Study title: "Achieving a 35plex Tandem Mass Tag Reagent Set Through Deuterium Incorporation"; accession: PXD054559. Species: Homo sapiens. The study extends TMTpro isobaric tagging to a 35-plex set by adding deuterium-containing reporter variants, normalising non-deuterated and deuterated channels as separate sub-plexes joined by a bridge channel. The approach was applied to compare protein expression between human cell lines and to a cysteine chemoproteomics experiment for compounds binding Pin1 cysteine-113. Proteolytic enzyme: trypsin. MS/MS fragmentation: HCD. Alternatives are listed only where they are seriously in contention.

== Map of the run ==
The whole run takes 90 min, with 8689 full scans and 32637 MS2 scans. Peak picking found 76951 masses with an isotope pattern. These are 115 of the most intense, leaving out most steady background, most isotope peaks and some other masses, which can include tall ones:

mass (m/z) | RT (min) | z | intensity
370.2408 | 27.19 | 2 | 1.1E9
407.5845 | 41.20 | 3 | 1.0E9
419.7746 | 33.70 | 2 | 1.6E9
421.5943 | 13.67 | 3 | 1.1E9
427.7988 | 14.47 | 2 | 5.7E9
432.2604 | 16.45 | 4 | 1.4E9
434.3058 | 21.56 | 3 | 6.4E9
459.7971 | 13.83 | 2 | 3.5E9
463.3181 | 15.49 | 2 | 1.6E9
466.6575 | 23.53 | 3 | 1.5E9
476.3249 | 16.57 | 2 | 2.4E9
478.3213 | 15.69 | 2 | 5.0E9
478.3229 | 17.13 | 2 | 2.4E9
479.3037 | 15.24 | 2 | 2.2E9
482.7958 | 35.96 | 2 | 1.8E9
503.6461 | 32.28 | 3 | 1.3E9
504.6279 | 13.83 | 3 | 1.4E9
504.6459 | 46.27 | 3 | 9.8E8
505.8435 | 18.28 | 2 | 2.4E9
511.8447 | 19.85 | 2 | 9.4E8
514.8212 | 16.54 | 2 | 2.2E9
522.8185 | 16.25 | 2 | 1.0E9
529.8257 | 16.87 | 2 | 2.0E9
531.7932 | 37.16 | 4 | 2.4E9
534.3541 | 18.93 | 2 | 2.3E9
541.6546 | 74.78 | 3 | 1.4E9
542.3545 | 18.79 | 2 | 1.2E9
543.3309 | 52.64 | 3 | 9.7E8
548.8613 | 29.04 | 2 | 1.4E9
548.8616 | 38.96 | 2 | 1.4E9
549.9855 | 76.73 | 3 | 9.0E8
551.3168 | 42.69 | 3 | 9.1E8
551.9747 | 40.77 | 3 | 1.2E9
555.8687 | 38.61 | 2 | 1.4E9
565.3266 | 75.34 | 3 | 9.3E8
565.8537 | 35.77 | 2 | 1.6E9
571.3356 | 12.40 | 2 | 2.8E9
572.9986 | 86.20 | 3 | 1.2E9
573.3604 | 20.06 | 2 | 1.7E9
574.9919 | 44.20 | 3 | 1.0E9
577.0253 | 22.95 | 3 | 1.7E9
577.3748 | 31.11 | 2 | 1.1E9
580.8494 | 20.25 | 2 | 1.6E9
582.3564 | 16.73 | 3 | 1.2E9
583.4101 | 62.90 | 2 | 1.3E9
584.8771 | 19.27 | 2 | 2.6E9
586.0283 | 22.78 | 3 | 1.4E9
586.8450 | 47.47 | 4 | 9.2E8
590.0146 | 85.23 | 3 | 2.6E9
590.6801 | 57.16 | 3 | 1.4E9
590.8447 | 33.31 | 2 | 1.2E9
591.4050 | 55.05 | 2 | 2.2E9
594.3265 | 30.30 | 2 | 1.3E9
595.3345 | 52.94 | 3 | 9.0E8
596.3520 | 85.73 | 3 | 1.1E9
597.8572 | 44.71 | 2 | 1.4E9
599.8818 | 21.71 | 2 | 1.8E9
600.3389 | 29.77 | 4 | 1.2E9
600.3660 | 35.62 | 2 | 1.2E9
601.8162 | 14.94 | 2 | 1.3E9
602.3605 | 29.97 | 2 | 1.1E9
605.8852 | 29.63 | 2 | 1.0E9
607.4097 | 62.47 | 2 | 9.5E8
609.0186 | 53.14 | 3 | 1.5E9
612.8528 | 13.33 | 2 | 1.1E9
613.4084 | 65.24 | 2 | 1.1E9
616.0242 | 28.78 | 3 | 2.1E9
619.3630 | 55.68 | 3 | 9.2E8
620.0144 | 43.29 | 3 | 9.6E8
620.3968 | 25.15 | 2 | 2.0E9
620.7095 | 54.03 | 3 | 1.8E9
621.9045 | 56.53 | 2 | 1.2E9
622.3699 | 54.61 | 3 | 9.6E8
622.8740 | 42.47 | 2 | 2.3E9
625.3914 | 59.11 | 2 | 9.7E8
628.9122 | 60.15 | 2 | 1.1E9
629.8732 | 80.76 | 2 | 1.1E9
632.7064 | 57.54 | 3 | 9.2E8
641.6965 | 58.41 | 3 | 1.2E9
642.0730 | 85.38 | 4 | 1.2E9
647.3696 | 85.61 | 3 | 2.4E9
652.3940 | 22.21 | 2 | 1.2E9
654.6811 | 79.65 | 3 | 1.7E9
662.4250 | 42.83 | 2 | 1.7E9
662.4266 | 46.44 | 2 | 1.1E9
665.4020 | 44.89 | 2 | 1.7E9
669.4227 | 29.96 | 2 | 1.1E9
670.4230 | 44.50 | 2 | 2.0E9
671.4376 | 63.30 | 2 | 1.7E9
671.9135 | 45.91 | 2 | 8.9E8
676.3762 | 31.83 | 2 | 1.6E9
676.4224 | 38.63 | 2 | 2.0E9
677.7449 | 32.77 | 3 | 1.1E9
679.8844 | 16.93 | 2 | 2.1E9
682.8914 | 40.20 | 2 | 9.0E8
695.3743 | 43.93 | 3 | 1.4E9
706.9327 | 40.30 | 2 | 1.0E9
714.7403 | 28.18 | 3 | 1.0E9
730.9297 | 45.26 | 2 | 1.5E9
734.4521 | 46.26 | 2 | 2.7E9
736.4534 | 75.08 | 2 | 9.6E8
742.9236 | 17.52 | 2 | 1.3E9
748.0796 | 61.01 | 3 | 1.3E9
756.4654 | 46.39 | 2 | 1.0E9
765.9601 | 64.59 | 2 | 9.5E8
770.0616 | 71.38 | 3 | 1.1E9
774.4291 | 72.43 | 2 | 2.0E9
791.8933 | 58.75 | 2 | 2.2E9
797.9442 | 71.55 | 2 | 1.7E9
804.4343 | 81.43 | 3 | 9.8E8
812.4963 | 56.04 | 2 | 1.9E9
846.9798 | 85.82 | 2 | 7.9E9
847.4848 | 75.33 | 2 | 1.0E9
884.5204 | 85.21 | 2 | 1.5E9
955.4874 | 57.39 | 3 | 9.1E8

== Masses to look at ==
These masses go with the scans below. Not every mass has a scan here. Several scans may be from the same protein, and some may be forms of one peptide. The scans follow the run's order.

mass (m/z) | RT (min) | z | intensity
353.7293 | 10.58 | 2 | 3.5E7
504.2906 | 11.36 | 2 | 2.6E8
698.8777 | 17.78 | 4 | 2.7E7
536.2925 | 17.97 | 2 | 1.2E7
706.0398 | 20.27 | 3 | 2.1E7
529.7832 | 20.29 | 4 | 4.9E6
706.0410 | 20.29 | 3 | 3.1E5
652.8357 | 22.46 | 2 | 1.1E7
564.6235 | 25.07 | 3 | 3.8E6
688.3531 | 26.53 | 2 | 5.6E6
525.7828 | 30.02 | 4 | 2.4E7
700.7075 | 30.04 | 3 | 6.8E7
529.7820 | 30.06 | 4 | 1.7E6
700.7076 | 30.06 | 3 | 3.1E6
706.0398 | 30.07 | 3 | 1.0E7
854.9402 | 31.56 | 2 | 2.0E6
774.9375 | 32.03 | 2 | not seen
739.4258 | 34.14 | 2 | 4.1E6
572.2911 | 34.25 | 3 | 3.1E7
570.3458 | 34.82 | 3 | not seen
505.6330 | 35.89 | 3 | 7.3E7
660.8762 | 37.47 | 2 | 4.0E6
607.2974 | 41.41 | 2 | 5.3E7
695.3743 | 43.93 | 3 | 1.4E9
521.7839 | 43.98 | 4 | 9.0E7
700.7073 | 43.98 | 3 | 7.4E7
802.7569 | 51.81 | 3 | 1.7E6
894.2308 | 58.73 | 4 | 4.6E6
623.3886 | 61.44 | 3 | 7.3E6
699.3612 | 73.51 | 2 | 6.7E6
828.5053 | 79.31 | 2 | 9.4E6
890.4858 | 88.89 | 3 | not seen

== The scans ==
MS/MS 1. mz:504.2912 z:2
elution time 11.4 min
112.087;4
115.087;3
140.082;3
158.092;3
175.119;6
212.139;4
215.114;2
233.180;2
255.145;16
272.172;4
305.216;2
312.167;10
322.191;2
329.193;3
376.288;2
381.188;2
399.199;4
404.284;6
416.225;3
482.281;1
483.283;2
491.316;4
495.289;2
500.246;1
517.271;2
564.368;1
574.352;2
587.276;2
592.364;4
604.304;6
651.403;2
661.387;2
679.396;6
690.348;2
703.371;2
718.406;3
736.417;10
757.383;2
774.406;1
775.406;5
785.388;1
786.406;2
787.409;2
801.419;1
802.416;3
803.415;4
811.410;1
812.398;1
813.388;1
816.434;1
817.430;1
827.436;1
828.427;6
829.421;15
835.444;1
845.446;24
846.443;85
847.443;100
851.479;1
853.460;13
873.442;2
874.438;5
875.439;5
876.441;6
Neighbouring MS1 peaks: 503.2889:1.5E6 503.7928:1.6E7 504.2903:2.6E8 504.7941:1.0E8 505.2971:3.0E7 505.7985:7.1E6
Peaks accounted for: 112.087 imm. R-NH3, 158.092 y1-NH3, 175.119 y1, 255.145 y2-NH3, 272.172 y2, 305.216 intact tag, 312.167 y3-NH3, 329.193 y3, 376.288 a1, 399.199 y4-NH3, 404.284 b1, 416.225 y4, 491.316 b2, 495.289 precursor-H2O^2, 500.246 y5-NH3, 517.271 y5, 564.368 a3, 574.352 b3-H2O, 587.276 y6-NH3, 592.364 b3, 604.304 y6, 651.403 a4, 661.387 b4-H2O, 679.396 b4, 718.406 b5-H2O, 736.417 b5
Proposed peptide: [TMTpro]-VSTSGPR (probable)

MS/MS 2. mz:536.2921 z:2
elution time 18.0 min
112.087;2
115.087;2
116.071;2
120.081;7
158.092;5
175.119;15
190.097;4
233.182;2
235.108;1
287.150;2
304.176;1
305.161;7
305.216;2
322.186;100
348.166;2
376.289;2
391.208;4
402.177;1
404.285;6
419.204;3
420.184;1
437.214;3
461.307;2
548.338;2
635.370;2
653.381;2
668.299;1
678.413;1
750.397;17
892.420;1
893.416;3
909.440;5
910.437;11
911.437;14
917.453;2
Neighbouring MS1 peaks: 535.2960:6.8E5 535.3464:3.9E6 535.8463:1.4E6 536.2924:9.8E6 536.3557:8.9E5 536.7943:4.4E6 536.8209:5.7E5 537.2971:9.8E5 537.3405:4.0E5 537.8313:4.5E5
Peaks accounted for: 112.087 imm. R-NH3, 120.081 imm. F, 158.092 y1-NH3, 175.119 y1, 304.176 y2-H2O, 305.161 y2-NH3, 305.216 intact tag, 322.186 y2, 376.289 a1, 404.285 b1, 419.204 y3-H2O, 420.184 y3-NH3, 437.214 y3, 461.307 b2, 548.338 b3, 635.370 b4, 668.299 y6, 750.397 b5
Proposed peptide: [TMTpro]-VGSSN[Deamidated]FR (confident)

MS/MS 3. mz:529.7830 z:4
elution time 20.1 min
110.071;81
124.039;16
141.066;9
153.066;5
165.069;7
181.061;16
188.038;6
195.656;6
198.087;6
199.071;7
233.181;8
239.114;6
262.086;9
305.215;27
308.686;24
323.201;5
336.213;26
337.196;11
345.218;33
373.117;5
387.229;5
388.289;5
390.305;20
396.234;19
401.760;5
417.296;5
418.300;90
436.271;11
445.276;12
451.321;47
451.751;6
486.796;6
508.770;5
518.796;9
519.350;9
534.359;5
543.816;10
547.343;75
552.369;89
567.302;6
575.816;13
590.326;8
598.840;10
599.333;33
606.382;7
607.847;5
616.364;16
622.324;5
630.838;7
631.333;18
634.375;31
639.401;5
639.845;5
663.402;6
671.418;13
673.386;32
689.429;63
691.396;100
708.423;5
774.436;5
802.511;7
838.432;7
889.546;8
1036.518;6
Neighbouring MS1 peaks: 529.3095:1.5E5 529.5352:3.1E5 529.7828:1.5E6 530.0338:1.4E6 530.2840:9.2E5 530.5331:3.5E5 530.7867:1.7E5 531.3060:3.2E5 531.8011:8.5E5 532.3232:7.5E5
Peaks accounted for: 110.071 imm. H, 239.114 internal HT, 262.086 internal NM[Oxidation], 305.215 intact tag, 336.213 y3-H2O^2, 345.218 y3^2, 390.305 a1, 401.760 y4^2, 418.300 b1, 436.271 y5-H2O^2, 445.276 y5^2, 451.321 y1, 486.796 y6-CH4SO^2, 518.796 y6^2, 519.350 a2, 534.359 y2-H2O, 543.816 y7-CH4SO^2, 547.343 b2, 552.369 y2, 567.302 y7-NH3^2, 575.816 y7^2, 606.382 a3, 607.847 y8-CH4SO^2, 616.364 b3-H2O, 630.838 y8-H2O^2, 631.333 y8-NH3^2, 634.375 b3, 639.845 y8^2, 663.402 a4, 671.418 y3-H2O, 673.386 b4-H2O, 689.429 y3, 691.396 b4, 774.436 b5-CH4SO, 802.511 y4, 838.432 b5, 889.546 y5
Proposed peptide: [TMTpro]-LESGM[Oxidation]QNM[Oxidation]SIHTK[TMTpro] (confident)

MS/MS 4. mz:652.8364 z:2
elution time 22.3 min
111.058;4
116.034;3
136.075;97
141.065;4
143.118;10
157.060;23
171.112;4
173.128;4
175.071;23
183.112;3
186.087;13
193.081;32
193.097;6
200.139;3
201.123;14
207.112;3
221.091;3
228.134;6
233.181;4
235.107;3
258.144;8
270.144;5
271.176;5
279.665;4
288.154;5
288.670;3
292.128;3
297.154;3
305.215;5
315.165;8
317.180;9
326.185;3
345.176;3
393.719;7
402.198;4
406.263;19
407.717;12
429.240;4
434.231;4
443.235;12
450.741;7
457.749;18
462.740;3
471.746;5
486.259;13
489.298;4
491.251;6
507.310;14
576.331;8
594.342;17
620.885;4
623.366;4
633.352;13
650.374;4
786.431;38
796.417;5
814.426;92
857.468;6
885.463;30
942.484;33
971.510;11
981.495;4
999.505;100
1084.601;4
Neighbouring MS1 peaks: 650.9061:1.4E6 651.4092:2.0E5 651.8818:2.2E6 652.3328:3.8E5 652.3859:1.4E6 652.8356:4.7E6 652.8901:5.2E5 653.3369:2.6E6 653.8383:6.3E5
Peaks accounted for: 136.075 imm. Y, 143.118 internal GL-CO, 171.112 internal GL, 173.128 internal LS-CO, 175.071 y2-H2O, 183.112 internal LS-H2O, 186.087 internal AGG, 193.081 y2, 193.097 internal GY-CO, 201.123 internal LS, 207.112 internal YA-CO, 221.091 internal GY, 228.134 internal GGL, 235.107 internal YA, 258.144 internal GLS, 288.154 y3-H2O, 292.128 internal GYA, 305.215 intact tag, 315.165 internal GGLS, 345.176 y4-H2O, 402.198 y5-H2O, 406.263 b1, 489.298 b2-H2O, 507.310 b2, 576.331 b3-H2O, 594.342 b3, 633.352 b4-H2O, 786.431 a5, 796.417 b5-H2O, 814.426 b5, 857.468 a6, 885.463 b6, 942.484 b7, 971.510 a8, 981.495 b8-H2O, 999.505 b8
Proposed peptide: [TMTpro]-TTSGYAGGLSS (confident)

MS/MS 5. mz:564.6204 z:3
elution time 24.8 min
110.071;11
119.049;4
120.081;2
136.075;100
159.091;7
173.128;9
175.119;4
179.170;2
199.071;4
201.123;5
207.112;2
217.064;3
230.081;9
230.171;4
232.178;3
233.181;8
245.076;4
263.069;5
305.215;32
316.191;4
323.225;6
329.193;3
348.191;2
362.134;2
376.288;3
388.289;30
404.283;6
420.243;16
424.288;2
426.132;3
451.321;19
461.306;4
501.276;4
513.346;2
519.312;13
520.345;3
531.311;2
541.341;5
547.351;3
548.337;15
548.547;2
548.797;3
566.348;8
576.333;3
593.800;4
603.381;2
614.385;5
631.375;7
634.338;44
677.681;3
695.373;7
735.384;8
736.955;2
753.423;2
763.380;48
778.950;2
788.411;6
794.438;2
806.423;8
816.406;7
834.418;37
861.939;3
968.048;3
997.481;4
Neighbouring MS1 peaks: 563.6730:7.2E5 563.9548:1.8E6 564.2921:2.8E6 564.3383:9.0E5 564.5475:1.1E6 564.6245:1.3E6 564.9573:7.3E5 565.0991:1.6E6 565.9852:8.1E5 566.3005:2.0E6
Peaks accounted for: 136.075 imm. Y, 245.076 internal DE, 305.215 intact tag, 316.191 y3-CH4SO^2, 348.191 y3^2, 420.243 b1, 451.321 y1, 519.312 b2, 531.311 y2-NH3, 548.337 y2, 631.375 y3-CH4SO, 634.338 b3, 695.373 y3, 735.384 a4, 763.380 b4, 794.438 y4-CH4SO, 806.423 a5, 816.406 b5-H2O, 834.418 b5, 997.481 b6
Proposed peptide: [TMTpro]-DVDEAYM[Oxidation]N[Ammonia-loss]K[TMTpro] (probable)

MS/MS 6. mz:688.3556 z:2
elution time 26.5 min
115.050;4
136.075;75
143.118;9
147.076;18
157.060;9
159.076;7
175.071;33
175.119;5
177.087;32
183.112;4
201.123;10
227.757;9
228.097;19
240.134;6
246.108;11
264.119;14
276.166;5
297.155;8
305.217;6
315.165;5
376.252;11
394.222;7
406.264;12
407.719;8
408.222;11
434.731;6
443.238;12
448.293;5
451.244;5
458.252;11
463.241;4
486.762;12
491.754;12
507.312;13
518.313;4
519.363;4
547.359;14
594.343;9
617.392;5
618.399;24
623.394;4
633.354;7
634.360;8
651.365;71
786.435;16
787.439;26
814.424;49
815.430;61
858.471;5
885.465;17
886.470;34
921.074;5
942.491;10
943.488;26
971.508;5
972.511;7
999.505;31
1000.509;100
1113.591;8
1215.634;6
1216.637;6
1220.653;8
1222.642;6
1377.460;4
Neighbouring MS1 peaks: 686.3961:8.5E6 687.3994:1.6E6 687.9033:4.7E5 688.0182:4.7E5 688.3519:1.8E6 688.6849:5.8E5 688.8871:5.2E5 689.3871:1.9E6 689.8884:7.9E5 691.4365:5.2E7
Relative to scan 4, this peptide measures about 71.04 Da heavier. Shared peaks include scan 4's b1, b2, b3, b5, b6, b7 and b8. Moved by the same mass: scan 4's y2 to 264.119 (y3 here).
Peaks accounted for: 136.075 imm. Y, 159.076 y2-H2O, 177.087 y2, 246.108 y3-H2O, 264.119 y3, 305.217 intact tag, 315.165 internal GGLS, 406.264 b1, 507.312 b2, 594.343 b3, 633.354 b4-H2O, 651.365 b4, 786.435 a5, 814.424 b5, 885.465 b6, 942.491 b7, 971.508 a8, 999.505 b8
Proposed peptide: [TMTpro]-TTSGYAGGLSSA (confident)

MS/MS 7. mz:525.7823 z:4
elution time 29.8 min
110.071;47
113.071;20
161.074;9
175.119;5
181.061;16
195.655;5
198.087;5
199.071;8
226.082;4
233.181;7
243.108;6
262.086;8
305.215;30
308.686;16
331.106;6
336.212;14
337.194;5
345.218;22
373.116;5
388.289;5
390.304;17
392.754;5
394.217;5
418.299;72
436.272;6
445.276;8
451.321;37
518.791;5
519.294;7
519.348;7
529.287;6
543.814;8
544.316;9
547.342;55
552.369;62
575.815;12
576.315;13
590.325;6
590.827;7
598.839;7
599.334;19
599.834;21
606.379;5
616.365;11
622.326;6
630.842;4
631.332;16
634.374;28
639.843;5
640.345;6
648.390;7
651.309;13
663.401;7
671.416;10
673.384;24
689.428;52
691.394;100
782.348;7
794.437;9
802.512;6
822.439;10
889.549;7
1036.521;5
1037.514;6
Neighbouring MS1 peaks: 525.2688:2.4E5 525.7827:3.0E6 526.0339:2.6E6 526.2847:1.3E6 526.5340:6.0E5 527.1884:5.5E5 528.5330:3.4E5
Against scan 3, this peptide measures about 16.00 Da lighter. Recurring here: scan 3's y3, y3^2, y4, y5, y5^2, y6^2, y7^2 and y8^2. Moved by the same mass: that scan's b5 to 822.439.
Peaks accounted for: 110.071 imm. H, 243.108 internal QN, 262.086 internal NM[Oxidation], 305.215 intact tag, 336.212 y3-H2O^2, 345.218 y3^2, 390.304 a1, 392.754 y4-H2O^2, 418.299 b1, 436.272 y5-H2O^2, 445.276 y5^2, 451.321 y1, 518.791 y6^2, 519.294 y6^2 isotope, 519.348 a2, 543.814 y7-CH4SO^2, 544.316 y7-CH4SO^2 isotope, 547.342 b2, 552.369 y2, 575.815 y7^2, 576.315 y7^2 isotope, 606.379 a3, 616.365 b3-H2O, 630.842 y8-H2O^2, 631.332 y8-NH3^2, 634.374 b3, 639.843 y8^2, 640.345 y8^2 isotope, 663.401 a4, 671.416 y3-H2O, 673.384 b4-H2O, 689.428 y3, 691.394 b4, 794.437 a5, 802.512 y4, 822.439 b5, 889.549 y5
Proposed peptide: [TMTpro]-LESGMQNM[Oxidation]SIHTK[TMTpro] (confident)

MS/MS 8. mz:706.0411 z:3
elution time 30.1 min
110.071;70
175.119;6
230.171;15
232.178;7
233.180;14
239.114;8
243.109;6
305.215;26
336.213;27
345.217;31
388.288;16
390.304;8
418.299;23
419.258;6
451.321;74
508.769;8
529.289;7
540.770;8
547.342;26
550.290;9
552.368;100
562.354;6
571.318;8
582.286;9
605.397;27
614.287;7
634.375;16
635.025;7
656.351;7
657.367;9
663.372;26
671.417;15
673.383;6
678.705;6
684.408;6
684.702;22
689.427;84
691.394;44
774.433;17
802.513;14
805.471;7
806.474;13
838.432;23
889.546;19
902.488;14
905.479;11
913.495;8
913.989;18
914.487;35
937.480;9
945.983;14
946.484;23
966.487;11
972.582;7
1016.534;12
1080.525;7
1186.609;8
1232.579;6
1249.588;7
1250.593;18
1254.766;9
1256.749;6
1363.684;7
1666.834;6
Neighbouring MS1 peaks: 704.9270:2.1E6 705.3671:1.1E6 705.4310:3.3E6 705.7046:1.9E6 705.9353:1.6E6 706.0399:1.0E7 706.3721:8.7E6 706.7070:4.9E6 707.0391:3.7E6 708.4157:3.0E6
The same neutral mass as scan 3, at another charge, but 10 min later. Recurring here: that scan's b4, b5, y1, y2, y3, y3^2, y4 and y5.
Peaks accounted for: 110.071 imm. H, 239.114 internal HT, 243.109 internal QN, 305.215 intact tag, 336.213 y3-H2O^2, 345.217 y3^2, 390.304 a1, 418.299 b1, 451.321 y1, 547.342 b2, 552.368 y2, 634.375 b3, 671.417 y3-H2O, 673.383 b4-H2O, 689.427 y3, 691.394 b4, 774.433 b5-CH4SO, 802.513 y4, 838.432 b5, 889.546 y5, 902.488 b6-CH4SO, 966.487 b6, 972.582 y6-CH4SO, 1016.534 b7-CH4SO, 1080.525 b7, 1363.684 b10-CH4SO
Proposed peptide: [TMTpro]-LESGM[Oxidation]QNM[Oxidation]SIHTK[TMTpro] (confident)

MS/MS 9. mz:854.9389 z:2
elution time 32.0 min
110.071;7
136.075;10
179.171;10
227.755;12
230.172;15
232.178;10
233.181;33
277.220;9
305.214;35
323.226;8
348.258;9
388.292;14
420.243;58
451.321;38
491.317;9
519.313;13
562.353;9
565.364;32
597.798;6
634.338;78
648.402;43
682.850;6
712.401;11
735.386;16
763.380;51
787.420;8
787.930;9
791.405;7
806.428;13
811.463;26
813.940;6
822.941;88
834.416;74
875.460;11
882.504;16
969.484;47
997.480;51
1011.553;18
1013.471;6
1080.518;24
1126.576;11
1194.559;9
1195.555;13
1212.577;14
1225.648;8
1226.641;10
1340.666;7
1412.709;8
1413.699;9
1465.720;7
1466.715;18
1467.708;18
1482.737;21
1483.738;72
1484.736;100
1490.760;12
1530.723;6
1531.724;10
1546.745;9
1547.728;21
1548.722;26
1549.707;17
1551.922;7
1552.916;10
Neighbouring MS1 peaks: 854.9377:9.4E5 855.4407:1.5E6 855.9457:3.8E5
Compared with scan 5, the neutral mass is about 17.02 Da heavier. The peaks in common include that scan's b1, b2, b3, b4, b5, b6 and y1. Moved by the same mass: scan 5's y2 to 565.364, y3 to 712.401.
Peaks accounted for: 136.075 imm. Y, 305.214 intact tag, 420.243 b1, 451.321 y1, 491.317 a2, 519.313 b2, 565.364 y2, 634.338 b3, 648.402 y3-CH4SO, 712.401 y3, 735.386 a4, 763.380 b4, 806.428 a5, 811.463 y4-CH4SO, 822.941 precursor-CH4SO^2, 834.416 b5, 875.460 y4, 882.504 y5-CH4SO, 969.484 a6, 997.480 b6, 1080.518 b7-CH4SO, 1126.576 y7-CH4SO, 1194.559 b8-CH4SO, 1195.555 b8-CH4SO isotope, 1225.648 y8-CH4SO, 1226.641 y8-CH4SO isotope
Proposed peptide: [TMTpro]-DVDEAYM[Oxidation]NK[TMTpro] (confident)

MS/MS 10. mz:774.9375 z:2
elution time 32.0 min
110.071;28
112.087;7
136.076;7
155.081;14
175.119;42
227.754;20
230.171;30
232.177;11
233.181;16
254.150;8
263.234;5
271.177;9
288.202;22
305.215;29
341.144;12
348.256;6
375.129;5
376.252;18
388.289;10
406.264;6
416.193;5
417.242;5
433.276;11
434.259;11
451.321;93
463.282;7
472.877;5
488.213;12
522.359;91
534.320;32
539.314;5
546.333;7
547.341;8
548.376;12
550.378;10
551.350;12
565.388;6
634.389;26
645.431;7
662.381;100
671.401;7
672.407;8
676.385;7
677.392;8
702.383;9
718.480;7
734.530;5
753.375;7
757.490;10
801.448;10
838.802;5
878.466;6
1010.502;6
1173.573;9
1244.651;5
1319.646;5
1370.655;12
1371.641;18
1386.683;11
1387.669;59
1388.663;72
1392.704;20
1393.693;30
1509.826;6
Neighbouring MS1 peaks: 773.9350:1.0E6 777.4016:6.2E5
Peaks accounted for: none
Proposed peptide: no peptide assigned

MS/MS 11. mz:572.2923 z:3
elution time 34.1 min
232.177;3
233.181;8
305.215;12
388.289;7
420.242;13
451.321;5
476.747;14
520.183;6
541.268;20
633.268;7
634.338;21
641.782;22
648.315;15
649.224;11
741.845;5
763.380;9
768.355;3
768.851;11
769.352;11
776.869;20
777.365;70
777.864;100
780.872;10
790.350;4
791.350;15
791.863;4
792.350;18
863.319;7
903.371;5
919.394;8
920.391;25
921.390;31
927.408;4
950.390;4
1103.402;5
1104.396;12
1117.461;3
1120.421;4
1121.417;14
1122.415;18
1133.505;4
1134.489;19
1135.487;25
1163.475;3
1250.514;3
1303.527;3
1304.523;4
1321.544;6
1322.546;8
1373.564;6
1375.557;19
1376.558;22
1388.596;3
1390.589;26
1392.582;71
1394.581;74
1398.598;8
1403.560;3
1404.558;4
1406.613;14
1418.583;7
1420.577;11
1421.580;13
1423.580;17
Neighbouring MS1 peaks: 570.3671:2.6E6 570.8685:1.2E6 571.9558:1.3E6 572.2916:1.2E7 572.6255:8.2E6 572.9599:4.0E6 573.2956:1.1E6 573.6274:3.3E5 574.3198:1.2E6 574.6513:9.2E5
Peaks accounted for: none
Proposed peptide: unidentified

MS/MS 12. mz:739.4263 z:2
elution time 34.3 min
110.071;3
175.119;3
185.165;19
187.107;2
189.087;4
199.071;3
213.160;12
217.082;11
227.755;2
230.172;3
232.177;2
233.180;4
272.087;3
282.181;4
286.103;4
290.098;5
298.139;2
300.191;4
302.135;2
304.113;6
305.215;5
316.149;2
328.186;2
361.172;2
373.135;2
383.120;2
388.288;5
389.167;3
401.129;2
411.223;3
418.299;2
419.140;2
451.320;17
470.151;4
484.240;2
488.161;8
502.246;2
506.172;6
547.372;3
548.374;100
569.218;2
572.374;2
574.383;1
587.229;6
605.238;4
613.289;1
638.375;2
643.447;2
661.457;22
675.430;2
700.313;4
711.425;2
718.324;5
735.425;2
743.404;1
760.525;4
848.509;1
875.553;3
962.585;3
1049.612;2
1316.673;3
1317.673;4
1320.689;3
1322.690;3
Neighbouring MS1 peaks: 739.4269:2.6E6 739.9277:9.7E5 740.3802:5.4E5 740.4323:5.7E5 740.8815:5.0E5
Peaks accounted for: 185.165 a2, 187.107 internal VS, 189.087 internal SE-CO, 199.071 internal SE-H2O, 213.160 b2, 217.082 internal SE, 272.087 internal SSD-H2O, 282.181 b3-H2O, 286.103 internal SES-H2O, 290.098 internal SSD, 298.139 internal VSE-H2O, 300.191 b3, 302.135 internal SDV, 304.113 internal SES, 305.215 intact tag, 316.149 internal VSE, 328.186 internal DVL, 389.167 internal SSDV, 411.223 b4-H2O, 419.140 internal ESSD, 451.320 y1, 548.374 y2, 643.447 y3-H2O, 661.457 y3, 700.313 b7-H2O, 718.324 b7, 760.525 y4, 875.553 y5, 962.585 y6, 1049.612 y7
Proposed peptide: LVSESSDVLPK[TMTpro] (confident)

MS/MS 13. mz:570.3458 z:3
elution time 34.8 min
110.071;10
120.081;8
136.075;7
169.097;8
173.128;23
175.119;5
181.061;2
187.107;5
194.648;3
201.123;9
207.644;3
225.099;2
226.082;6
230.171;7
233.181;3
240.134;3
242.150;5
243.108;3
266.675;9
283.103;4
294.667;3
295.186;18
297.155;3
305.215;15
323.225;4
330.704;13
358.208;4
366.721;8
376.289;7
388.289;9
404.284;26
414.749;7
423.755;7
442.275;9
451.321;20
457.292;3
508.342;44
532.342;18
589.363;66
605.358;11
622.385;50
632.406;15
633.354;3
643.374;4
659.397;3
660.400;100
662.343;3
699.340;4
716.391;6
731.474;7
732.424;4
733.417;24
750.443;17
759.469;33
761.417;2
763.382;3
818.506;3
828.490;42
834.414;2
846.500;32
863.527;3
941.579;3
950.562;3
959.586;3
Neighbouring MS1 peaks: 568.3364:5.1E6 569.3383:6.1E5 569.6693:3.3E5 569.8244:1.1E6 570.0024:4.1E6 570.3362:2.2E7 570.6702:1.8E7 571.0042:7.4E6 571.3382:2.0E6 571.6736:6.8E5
Peaks accounted for: 169.097 internal VS-H2O, 173.128 internal SL-CO, 187.107 internal VS, 201.123 internal SL, 242.150 internal LQ, 243.108 internal QN, 305.215 intact tag, 376.289 a1, 404.284 b1, 423.755 y5-NH3^2, 451.321 y1, 508.342 y2, 532.342 b2, 589.363 b3, 605.358 y3-NH3, 622.385 y3, 632.406 a4, 643.374 b4-NH3, 660.400 b4, 731.474 a5, 733.417 y4-NH3, 750.443 y4, 759.469 b5, 818.506 a6, 828.490 b6-H2O, 846.500 b6, 863.527 y5, 941.579 b7-H2O, 950.562 y6, 959.586 b7
Proposed peptide: [TMTpro]-VQGAVSLQNGK[TMTpro] (confident)

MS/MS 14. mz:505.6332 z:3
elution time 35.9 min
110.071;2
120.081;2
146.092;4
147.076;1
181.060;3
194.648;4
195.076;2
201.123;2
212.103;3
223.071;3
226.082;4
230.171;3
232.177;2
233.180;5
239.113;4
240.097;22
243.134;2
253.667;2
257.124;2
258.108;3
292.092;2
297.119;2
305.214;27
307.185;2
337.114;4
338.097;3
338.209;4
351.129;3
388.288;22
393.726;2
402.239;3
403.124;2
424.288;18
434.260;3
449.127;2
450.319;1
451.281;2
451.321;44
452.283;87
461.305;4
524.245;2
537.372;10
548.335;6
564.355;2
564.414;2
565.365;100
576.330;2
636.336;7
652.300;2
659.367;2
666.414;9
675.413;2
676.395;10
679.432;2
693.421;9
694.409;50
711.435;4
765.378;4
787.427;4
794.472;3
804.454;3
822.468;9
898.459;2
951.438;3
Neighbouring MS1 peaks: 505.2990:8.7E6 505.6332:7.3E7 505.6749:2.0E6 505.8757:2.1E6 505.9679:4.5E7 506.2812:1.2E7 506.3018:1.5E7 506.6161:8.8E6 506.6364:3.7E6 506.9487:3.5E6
Peaks accounted for: 120.081 imm. F, 240.097 internal EQ-H2O, 243.134 internal LE, 257.124 internal QQ, 258.108 internal EQ, 305.214 intact tag, 424.288 a1, 451.321 y1, 452.283 b1, 537.372 a2, 548.335 y2-NH3, 565.365 b2, 666.414 a3, 675.413 y3-H2O, 676.395 b3-H2O, 693.421 y3, 694.409 b3, 794.472 a4, 804.454 b4-H2O, 822.468 b4
Proposed peptide: [TMTpro]-FLEQQNK[TMTpro] (possible)

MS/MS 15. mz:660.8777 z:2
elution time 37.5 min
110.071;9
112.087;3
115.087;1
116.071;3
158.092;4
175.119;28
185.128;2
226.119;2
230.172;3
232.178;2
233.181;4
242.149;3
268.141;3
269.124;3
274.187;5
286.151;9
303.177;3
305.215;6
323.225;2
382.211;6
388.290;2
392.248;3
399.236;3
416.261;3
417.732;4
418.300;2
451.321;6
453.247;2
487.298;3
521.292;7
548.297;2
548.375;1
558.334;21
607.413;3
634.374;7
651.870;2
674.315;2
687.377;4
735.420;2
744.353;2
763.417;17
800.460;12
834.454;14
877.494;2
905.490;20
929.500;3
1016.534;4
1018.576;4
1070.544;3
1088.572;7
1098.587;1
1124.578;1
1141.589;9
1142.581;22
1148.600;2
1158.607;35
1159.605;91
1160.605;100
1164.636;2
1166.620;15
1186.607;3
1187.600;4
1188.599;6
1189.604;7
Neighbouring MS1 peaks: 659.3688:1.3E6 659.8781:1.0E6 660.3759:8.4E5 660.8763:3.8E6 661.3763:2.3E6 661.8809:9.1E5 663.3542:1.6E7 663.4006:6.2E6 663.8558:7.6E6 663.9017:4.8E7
Peaks accounted for: 112.087 imm. R-NH3, 158.092 y1-NH3, 175.119 y1, 286.151 y2-NH3, 303.177 y2, 305.215 intact tag, 392.248 b1, 399.236 y3-NH3, 416.261 y3, 487.298 y4, 521.292 b2, 558.334 y5, 634.374 b3, 651.870 precursor-H2O^2, 687.377 y6, 735.420 a4, 763.417 b4, 800.460 y7, 834.454 b5, 877.494 a6, 905.490 b6, 929.500 y8, 1018.576 b7
Proposed peptide: [TMTpro]-SELEAALQR (confident)

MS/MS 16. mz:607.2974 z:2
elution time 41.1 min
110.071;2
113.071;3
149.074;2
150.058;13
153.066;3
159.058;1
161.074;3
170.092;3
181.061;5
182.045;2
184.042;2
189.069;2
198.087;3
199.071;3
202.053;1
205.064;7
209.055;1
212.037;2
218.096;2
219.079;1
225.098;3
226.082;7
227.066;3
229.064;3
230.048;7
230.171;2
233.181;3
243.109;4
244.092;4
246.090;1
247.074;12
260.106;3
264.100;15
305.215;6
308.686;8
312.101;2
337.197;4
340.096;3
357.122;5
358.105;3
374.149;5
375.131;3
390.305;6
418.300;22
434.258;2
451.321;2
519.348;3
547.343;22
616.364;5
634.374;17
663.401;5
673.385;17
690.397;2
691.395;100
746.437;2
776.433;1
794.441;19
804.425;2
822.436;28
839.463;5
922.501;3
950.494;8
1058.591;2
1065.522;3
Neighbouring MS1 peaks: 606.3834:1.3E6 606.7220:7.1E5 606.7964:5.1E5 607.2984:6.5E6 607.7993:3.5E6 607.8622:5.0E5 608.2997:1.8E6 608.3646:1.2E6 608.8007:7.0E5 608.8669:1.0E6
Against scan 7, the neutral mass is about 886.52 Da lighter. The peaks in common include scan 7's b1, b2, b3, b4 and b5.
Peaks accounted for: 150.058 y1, 161.074 internal GM-CO, 189.069 internal GM, 243.109 internal QN, 246.090 y2-H2O, 247.074 y2-NH3, 260.106 internal MQ, 264.100 y2, 305.215 intact tag, 374.149 y3-H2O, 375.131 y3-NH3, 390.305 a1, 418.300 b1, 519.348 a2, 547.343 b2, 616.364 b3-H2O, 634.374 b3, 663.401 a4, 673.385 b4-H2O, 691.395 b4, 794.441 a5, 804.425 b5-H2O, 822.436 b5, 922.501 a6, 950.494 b6
Proposed peptide: [TMTpro]-LESGMQNM (confident)

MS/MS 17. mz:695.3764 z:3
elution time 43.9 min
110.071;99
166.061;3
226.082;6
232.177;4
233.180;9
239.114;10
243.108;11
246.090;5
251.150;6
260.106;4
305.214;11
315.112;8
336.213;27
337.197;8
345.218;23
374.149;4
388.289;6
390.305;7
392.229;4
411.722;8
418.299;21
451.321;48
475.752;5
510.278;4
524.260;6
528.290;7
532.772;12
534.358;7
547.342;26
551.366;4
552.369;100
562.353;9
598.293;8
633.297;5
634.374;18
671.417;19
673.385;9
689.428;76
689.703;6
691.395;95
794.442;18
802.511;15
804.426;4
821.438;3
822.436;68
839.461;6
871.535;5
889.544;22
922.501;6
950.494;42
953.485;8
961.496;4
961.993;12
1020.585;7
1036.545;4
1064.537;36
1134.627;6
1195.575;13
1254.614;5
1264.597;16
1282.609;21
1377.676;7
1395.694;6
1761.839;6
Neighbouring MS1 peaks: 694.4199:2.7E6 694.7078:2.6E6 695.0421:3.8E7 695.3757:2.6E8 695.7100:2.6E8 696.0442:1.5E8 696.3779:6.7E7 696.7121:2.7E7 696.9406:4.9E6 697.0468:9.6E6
Compared with scan 7, the neutral mass is about 15.99 Da lighter. Recurring here: scan 7's b4, b5, y1, y2, y3, y3^2, y4 and y5.
Peaks accounted for: 110.071 imm. H, 239.114 internal HT, 243.108 internal QN, 246.090 internal NM, 251.150 internal IH, 260.106 internal MQ, 305.214 intact tag, 336.213 y3-H2O^2, 345.218 y3^2, 374.149 internal MQN, 390.305 a1, 418.299 b1, 451.321 y1, 534.358 y2-H2O, 547.342 b2, 552.369 y2, 634.374 b3, 671.417 y3-H2O, 673.385 b4-H2O, 689.428 y3, 689.703 precursor-NH3^3, 691.395 b4, 794.442 a5, 802.511 y4, 804.426 b5-H2O, 822.436 b5, 871.535 y5-H2O, 889.544 y5, 922.501 a6, 950.494 b6, 1020.585 y6, 1036.545 a7, 1064.537 b7, 1134.627 y7, 1195.575 b8, 1254.614 a9, 1264.597 b9-H2O, 1282.609 b9, 1377.676 b10-H2O, 1395.694 b10
Proposed peptide: [TMTpro]-LESGMQNMSIHTK[TMTpro] (confident)

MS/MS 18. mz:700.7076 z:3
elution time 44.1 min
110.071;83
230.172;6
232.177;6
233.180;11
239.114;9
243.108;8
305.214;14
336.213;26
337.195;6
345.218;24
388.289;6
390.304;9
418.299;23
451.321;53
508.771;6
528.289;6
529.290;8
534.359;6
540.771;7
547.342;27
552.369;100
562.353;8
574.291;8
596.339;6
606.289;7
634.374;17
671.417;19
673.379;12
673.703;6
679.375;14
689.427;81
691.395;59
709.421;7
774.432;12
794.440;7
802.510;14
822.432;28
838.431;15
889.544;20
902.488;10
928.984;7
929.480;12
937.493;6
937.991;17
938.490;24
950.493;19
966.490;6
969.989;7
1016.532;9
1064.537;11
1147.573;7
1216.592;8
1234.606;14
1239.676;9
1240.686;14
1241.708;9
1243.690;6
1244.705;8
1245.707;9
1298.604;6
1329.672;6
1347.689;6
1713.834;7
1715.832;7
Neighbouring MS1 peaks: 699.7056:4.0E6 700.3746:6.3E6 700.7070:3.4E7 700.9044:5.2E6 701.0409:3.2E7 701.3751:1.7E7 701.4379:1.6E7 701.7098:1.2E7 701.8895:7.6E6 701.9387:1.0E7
Same neutral mass as scan 7, at another charge, but 14 min later. Shared peaks include scan 7's b4, b5, y1, y2, y3, y3^2, y4 and y5.
Peaks accounted for: 110.071 imm. H, 239.114 internal HT, 243.108 internal QN, 305.214 intact tag, 336.213 y3-H2O^2, 345.218 y3^2, 390.304 a1, 418.299 b1, 451.321 y1, 534.359 y2-H2O, 547.342 b2, 552.369 y2, 634.374 b3, 671.417 y3-H2O, 673.379 b4-H2O, 679.375 precursor-CH4SO^3, 689.427 y3, 691.395 b4, 794.440 a5, 802.510 y4, 822.432 b5, 889.544 y5, 950.493 b6, 1064.537 b7, 1147.573 b8-CH4SO, 1234.606 b9-CH4SO, 1298.604 b9, 1347.689 b10-CH4SO
Proposed peptide: [TMTpro]-LESGMQNM[Oxidation]SIHTK[TMTpro] (likely); [TMTpro]-LESGM[Oxidation]QNMSIHTK[TMTpro] (unlikely)
Same sequence; the site is what is uncertain.

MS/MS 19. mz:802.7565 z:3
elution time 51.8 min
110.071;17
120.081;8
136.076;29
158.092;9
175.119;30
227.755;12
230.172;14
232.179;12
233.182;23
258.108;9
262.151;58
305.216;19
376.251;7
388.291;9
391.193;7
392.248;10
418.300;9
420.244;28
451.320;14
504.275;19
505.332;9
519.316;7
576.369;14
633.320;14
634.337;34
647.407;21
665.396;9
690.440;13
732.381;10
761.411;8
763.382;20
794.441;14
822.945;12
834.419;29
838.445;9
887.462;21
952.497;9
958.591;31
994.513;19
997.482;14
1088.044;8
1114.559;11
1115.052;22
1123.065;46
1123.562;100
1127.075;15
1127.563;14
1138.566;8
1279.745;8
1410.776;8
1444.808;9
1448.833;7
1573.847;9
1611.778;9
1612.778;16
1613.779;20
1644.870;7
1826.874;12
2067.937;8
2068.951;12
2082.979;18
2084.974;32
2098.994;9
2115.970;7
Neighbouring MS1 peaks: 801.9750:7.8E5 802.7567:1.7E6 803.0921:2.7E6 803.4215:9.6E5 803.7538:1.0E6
Against scan 9, the neutral mass is about 697.38 Da heavier. The peaks in common include scan 9's b1, b2, b3, b4, b5 and b6.
Peaks accounted for: 136.076 imm. Y, 158.092 y1-NH3, 175.119 y1, 262.151 y2, 305.216 intact tag, 391.193 y3, 392.248 a1, 420.244 b1, 504.275 y4, 519.316 b2, 633.320 y5, 634.337 b3, 732.381 y6, 763.382 b4, 834.419 b5, 887.462 b10^2, 997.482 b6
Proposed peptide: [TMTpro]-DVDEAYMNK[TMTpro]VELESR (confident)

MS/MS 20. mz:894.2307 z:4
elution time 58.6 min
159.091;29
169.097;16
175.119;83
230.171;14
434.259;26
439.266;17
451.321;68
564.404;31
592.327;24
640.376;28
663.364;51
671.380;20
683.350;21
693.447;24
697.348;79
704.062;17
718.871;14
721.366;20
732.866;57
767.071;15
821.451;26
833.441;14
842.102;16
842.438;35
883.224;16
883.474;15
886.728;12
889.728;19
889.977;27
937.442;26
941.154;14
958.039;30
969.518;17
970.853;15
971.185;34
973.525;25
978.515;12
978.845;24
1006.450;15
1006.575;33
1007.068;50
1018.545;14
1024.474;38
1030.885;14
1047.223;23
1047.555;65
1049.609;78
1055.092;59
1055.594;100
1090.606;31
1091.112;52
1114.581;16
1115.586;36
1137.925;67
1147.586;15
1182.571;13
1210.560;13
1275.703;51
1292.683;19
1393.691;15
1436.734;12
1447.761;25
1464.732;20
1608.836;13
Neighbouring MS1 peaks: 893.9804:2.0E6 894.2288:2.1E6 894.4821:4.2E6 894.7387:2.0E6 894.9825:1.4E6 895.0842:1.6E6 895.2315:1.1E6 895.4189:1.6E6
Peaks accounted for: none
Proposed peptide: no peptide assigned

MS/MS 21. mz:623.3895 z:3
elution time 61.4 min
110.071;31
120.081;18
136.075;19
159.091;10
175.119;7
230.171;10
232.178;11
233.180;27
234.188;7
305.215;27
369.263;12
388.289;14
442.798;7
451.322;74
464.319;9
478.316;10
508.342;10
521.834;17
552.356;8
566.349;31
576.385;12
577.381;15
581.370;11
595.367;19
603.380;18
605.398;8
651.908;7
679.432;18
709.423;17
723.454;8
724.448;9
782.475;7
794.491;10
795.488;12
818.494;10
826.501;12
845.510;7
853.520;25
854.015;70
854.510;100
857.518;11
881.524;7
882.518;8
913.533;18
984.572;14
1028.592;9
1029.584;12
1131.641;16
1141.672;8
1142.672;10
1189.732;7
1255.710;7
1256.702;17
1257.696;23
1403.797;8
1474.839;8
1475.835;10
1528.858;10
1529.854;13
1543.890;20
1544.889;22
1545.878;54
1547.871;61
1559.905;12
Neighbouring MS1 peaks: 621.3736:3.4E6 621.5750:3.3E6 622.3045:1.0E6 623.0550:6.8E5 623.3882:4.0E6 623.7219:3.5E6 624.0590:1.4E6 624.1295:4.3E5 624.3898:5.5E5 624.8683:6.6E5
Peaks accounted for: 120.081 imm. F, 305.215 intact tag, 369.263 b1^2, 442.798 b2^2, 451.322 y1, 478.316 b3^2, 521.834 b4^2, 566.349 y2, 595.367 b5^2, 651.908 b6^2, 679.432 y3, 709.423 b7^2, 826.501 y4, 913.533 y5, 984.572 y6, 1131.641 y7, 1189.732 b5
Proposed peptide: [TMTpro]-K[TMTpro]FASFIDK[TMTpro] (confident)

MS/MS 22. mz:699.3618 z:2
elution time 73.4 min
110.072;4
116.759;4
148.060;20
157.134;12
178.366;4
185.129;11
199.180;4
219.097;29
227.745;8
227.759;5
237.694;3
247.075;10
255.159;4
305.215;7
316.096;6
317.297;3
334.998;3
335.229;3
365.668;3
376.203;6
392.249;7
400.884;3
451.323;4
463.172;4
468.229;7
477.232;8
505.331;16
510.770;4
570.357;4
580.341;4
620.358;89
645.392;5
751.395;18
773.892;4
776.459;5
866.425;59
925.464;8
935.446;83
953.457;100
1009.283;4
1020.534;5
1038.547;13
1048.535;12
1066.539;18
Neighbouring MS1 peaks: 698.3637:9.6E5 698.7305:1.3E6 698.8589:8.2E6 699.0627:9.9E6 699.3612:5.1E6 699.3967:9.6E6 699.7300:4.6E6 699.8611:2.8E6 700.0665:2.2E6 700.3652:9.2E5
Peaks accounted for: 148.060 y1, 157.134 internal IA-CO, 185.129 internal IA, 219.097 y2, 247.075 internal DM, 305.215 intact tag, 392.249 b1, 505.331 b2, 620.358 b3, 751.395 b4, 866.425 b5, 925.464 a6, 935.446 b6-H2O, 953.457 b6, 1038.547 a7, 1048.535 b7-H2O, 1066.539 b7
Proposed peptide: [TMTpro]-SLDMDSIIAE (confident)

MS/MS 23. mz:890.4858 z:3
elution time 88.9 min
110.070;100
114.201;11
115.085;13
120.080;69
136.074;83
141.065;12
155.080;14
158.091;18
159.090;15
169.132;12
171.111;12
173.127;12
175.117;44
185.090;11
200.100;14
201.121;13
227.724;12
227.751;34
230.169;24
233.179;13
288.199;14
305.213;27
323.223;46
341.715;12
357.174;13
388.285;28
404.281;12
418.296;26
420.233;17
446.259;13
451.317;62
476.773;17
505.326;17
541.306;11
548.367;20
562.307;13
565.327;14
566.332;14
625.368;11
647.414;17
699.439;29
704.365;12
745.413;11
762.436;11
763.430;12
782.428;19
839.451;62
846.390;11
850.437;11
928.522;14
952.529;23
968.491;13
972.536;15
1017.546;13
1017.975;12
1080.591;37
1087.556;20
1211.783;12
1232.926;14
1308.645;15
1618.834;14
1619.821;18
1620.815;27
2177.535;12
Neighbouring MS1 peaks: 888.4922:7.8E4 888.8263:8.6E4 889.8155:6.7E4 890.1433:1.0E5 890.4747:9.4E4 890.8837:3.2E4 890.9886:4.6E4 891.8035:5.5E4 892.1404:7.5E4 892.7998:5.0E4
Peaks accounted for: none
Proposed peptide: not identified

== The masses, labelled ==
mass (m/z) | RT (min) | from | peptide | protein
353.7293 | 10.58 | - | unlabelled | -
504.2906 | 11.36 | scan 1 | [TMTpro]-VSTSGPR | KRT8 (or a close relative)
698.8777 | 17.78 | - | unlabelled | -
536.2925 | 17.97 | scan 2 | [TMTpro]-VGSSN[Deamidated]FR | KRT8 (or a close relative)
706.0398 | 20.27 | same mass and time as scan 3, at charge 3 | [TMTpro]-LESGM[Oxidation]QNM[Oxidation]SIHTK[TMTpro] | KRT8 (or a close relative)
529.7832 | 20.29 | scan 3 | [TMTpro]-LESGM[Oxidation]QNM[Oxidation]SIHTK[TMTpro] | KRT8 (or a close relative)
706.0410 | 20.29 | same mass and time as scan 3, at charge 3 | [TMTpro]-LESGM[Oxidation]QNM[Oxidation]SIHTK[TMTpro] | KRT8 (or a close relative)
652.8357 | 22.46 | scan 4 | [TMTpro]-TTSGYAGGLSS | KRT8 (or a close relative)
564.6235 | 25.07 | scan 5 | [TMTpro]-DVDEAYM[Oxidation]N[Ammonia-loss]K[TMTpro] | KRT8 (or a close relative)
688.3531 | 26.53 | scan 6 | [TMTpro]-TTSGYAGGLSSA | KRT8 (or a close relative)
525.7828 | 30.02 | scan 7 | [TMTpro]-LESGMQNM[Oxidation]SIHTK[TMTpro] | KRT8 (or a close relative)
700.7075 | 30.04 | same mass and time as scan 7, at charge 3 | [TMTpro]-LESGMQNM[Oxidation]SIHTK[TMTpro] | KRT8 (or a close relative)
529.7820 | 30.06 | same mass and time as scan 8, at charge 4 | [TMTpro]-LESGM[Oxidation]QNM[Oxidation]SIHTK[TMTpro] | KRT8 (or a close relative)
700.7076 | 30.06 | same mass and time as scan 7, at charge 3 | [TMTpro]-LESGMQNM[Oxidation]SIHTK[TMTpro] | KRT8 (or a close relative)
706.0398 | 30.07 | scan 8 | [TMTpro]-LESGM[Oxidation]QNM[Oxidation]SIHTK[TMTpro] | KRT8 (or a close relative)
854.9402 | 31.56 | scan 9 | [TMTpro]-DVDEAYM[Oxidation]NK[TMTpro] | KRT8 (or a close relative)
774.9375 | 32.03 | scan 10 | unlabelled | -
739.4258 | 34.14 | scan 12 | LVSESSDVLPK[TMTpro] | KRT8 (or a close relative)
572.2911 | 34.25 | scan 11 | unlabelled | -
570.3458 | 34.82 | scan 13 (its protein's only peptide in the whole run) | [TMTpro]-VQGAVSLQNGK[TMTpro] | MKNK1 (rests on one peptide)
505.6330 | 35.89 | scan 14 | [TMTpro]-FLEQQNK[TMTpro] (uncertain) | KRT8 (or a close relative), if the peptide is right
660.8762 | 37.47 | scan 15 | [TMTpro]-SELEAALQR | KRT8 (or a close relative)
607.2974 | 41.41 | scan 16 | [TMTpro]-LESGMQNM | KRT8 (or a close relative)
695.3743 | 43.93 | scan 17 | [TMTpro]-LESGMQNMSIHTK[TMTpro] | KRT8 (or a close relative)
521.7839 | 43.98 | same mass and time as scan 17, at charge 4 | [TMTpro]-LESGMQNMSIHTK[TMTpro] | KRT8 (or a close relative)
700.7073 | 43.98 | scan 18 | [TMTpro]-LESGMQNM[Oxidation]SIHTK[TMTpro] (site uncertain) | KRT8 (or a close relative)
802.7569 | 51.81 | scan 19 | [TMTpro]-DVDEAYMNK[TMTpro]VELESR | KRT8 (or a close relative)
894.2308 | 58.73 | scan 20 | unlabelled | -
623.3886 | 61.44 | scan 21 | [TMTpro]-K[TMTpro]FASFIDK[TMTpro] | KRT8 (or a close relative)
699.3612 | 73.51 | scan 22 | [TMTpro]-SLDMDSIIAE | KRT8 (or a close relative)
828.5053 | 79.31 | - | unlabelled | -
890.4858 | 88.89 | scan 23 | unlabelled | -

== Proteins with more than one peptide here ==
- Scans 1, 2, 3, 4, 5, 6, 7, 8, 9, 12, 15, 16, 17, 18, 19, 21 and 22: 12 peptides of Keratin, type II cytoskeletal 8 (KRT8, P05787). These scans cover residues 12-18, 41-47, 101-108, 199-213, 253-262, 354-362, 402-426 and 473-483 of its 483 residues. 1 of the peptides could also come from a close relative. Scan 14 may belong here too.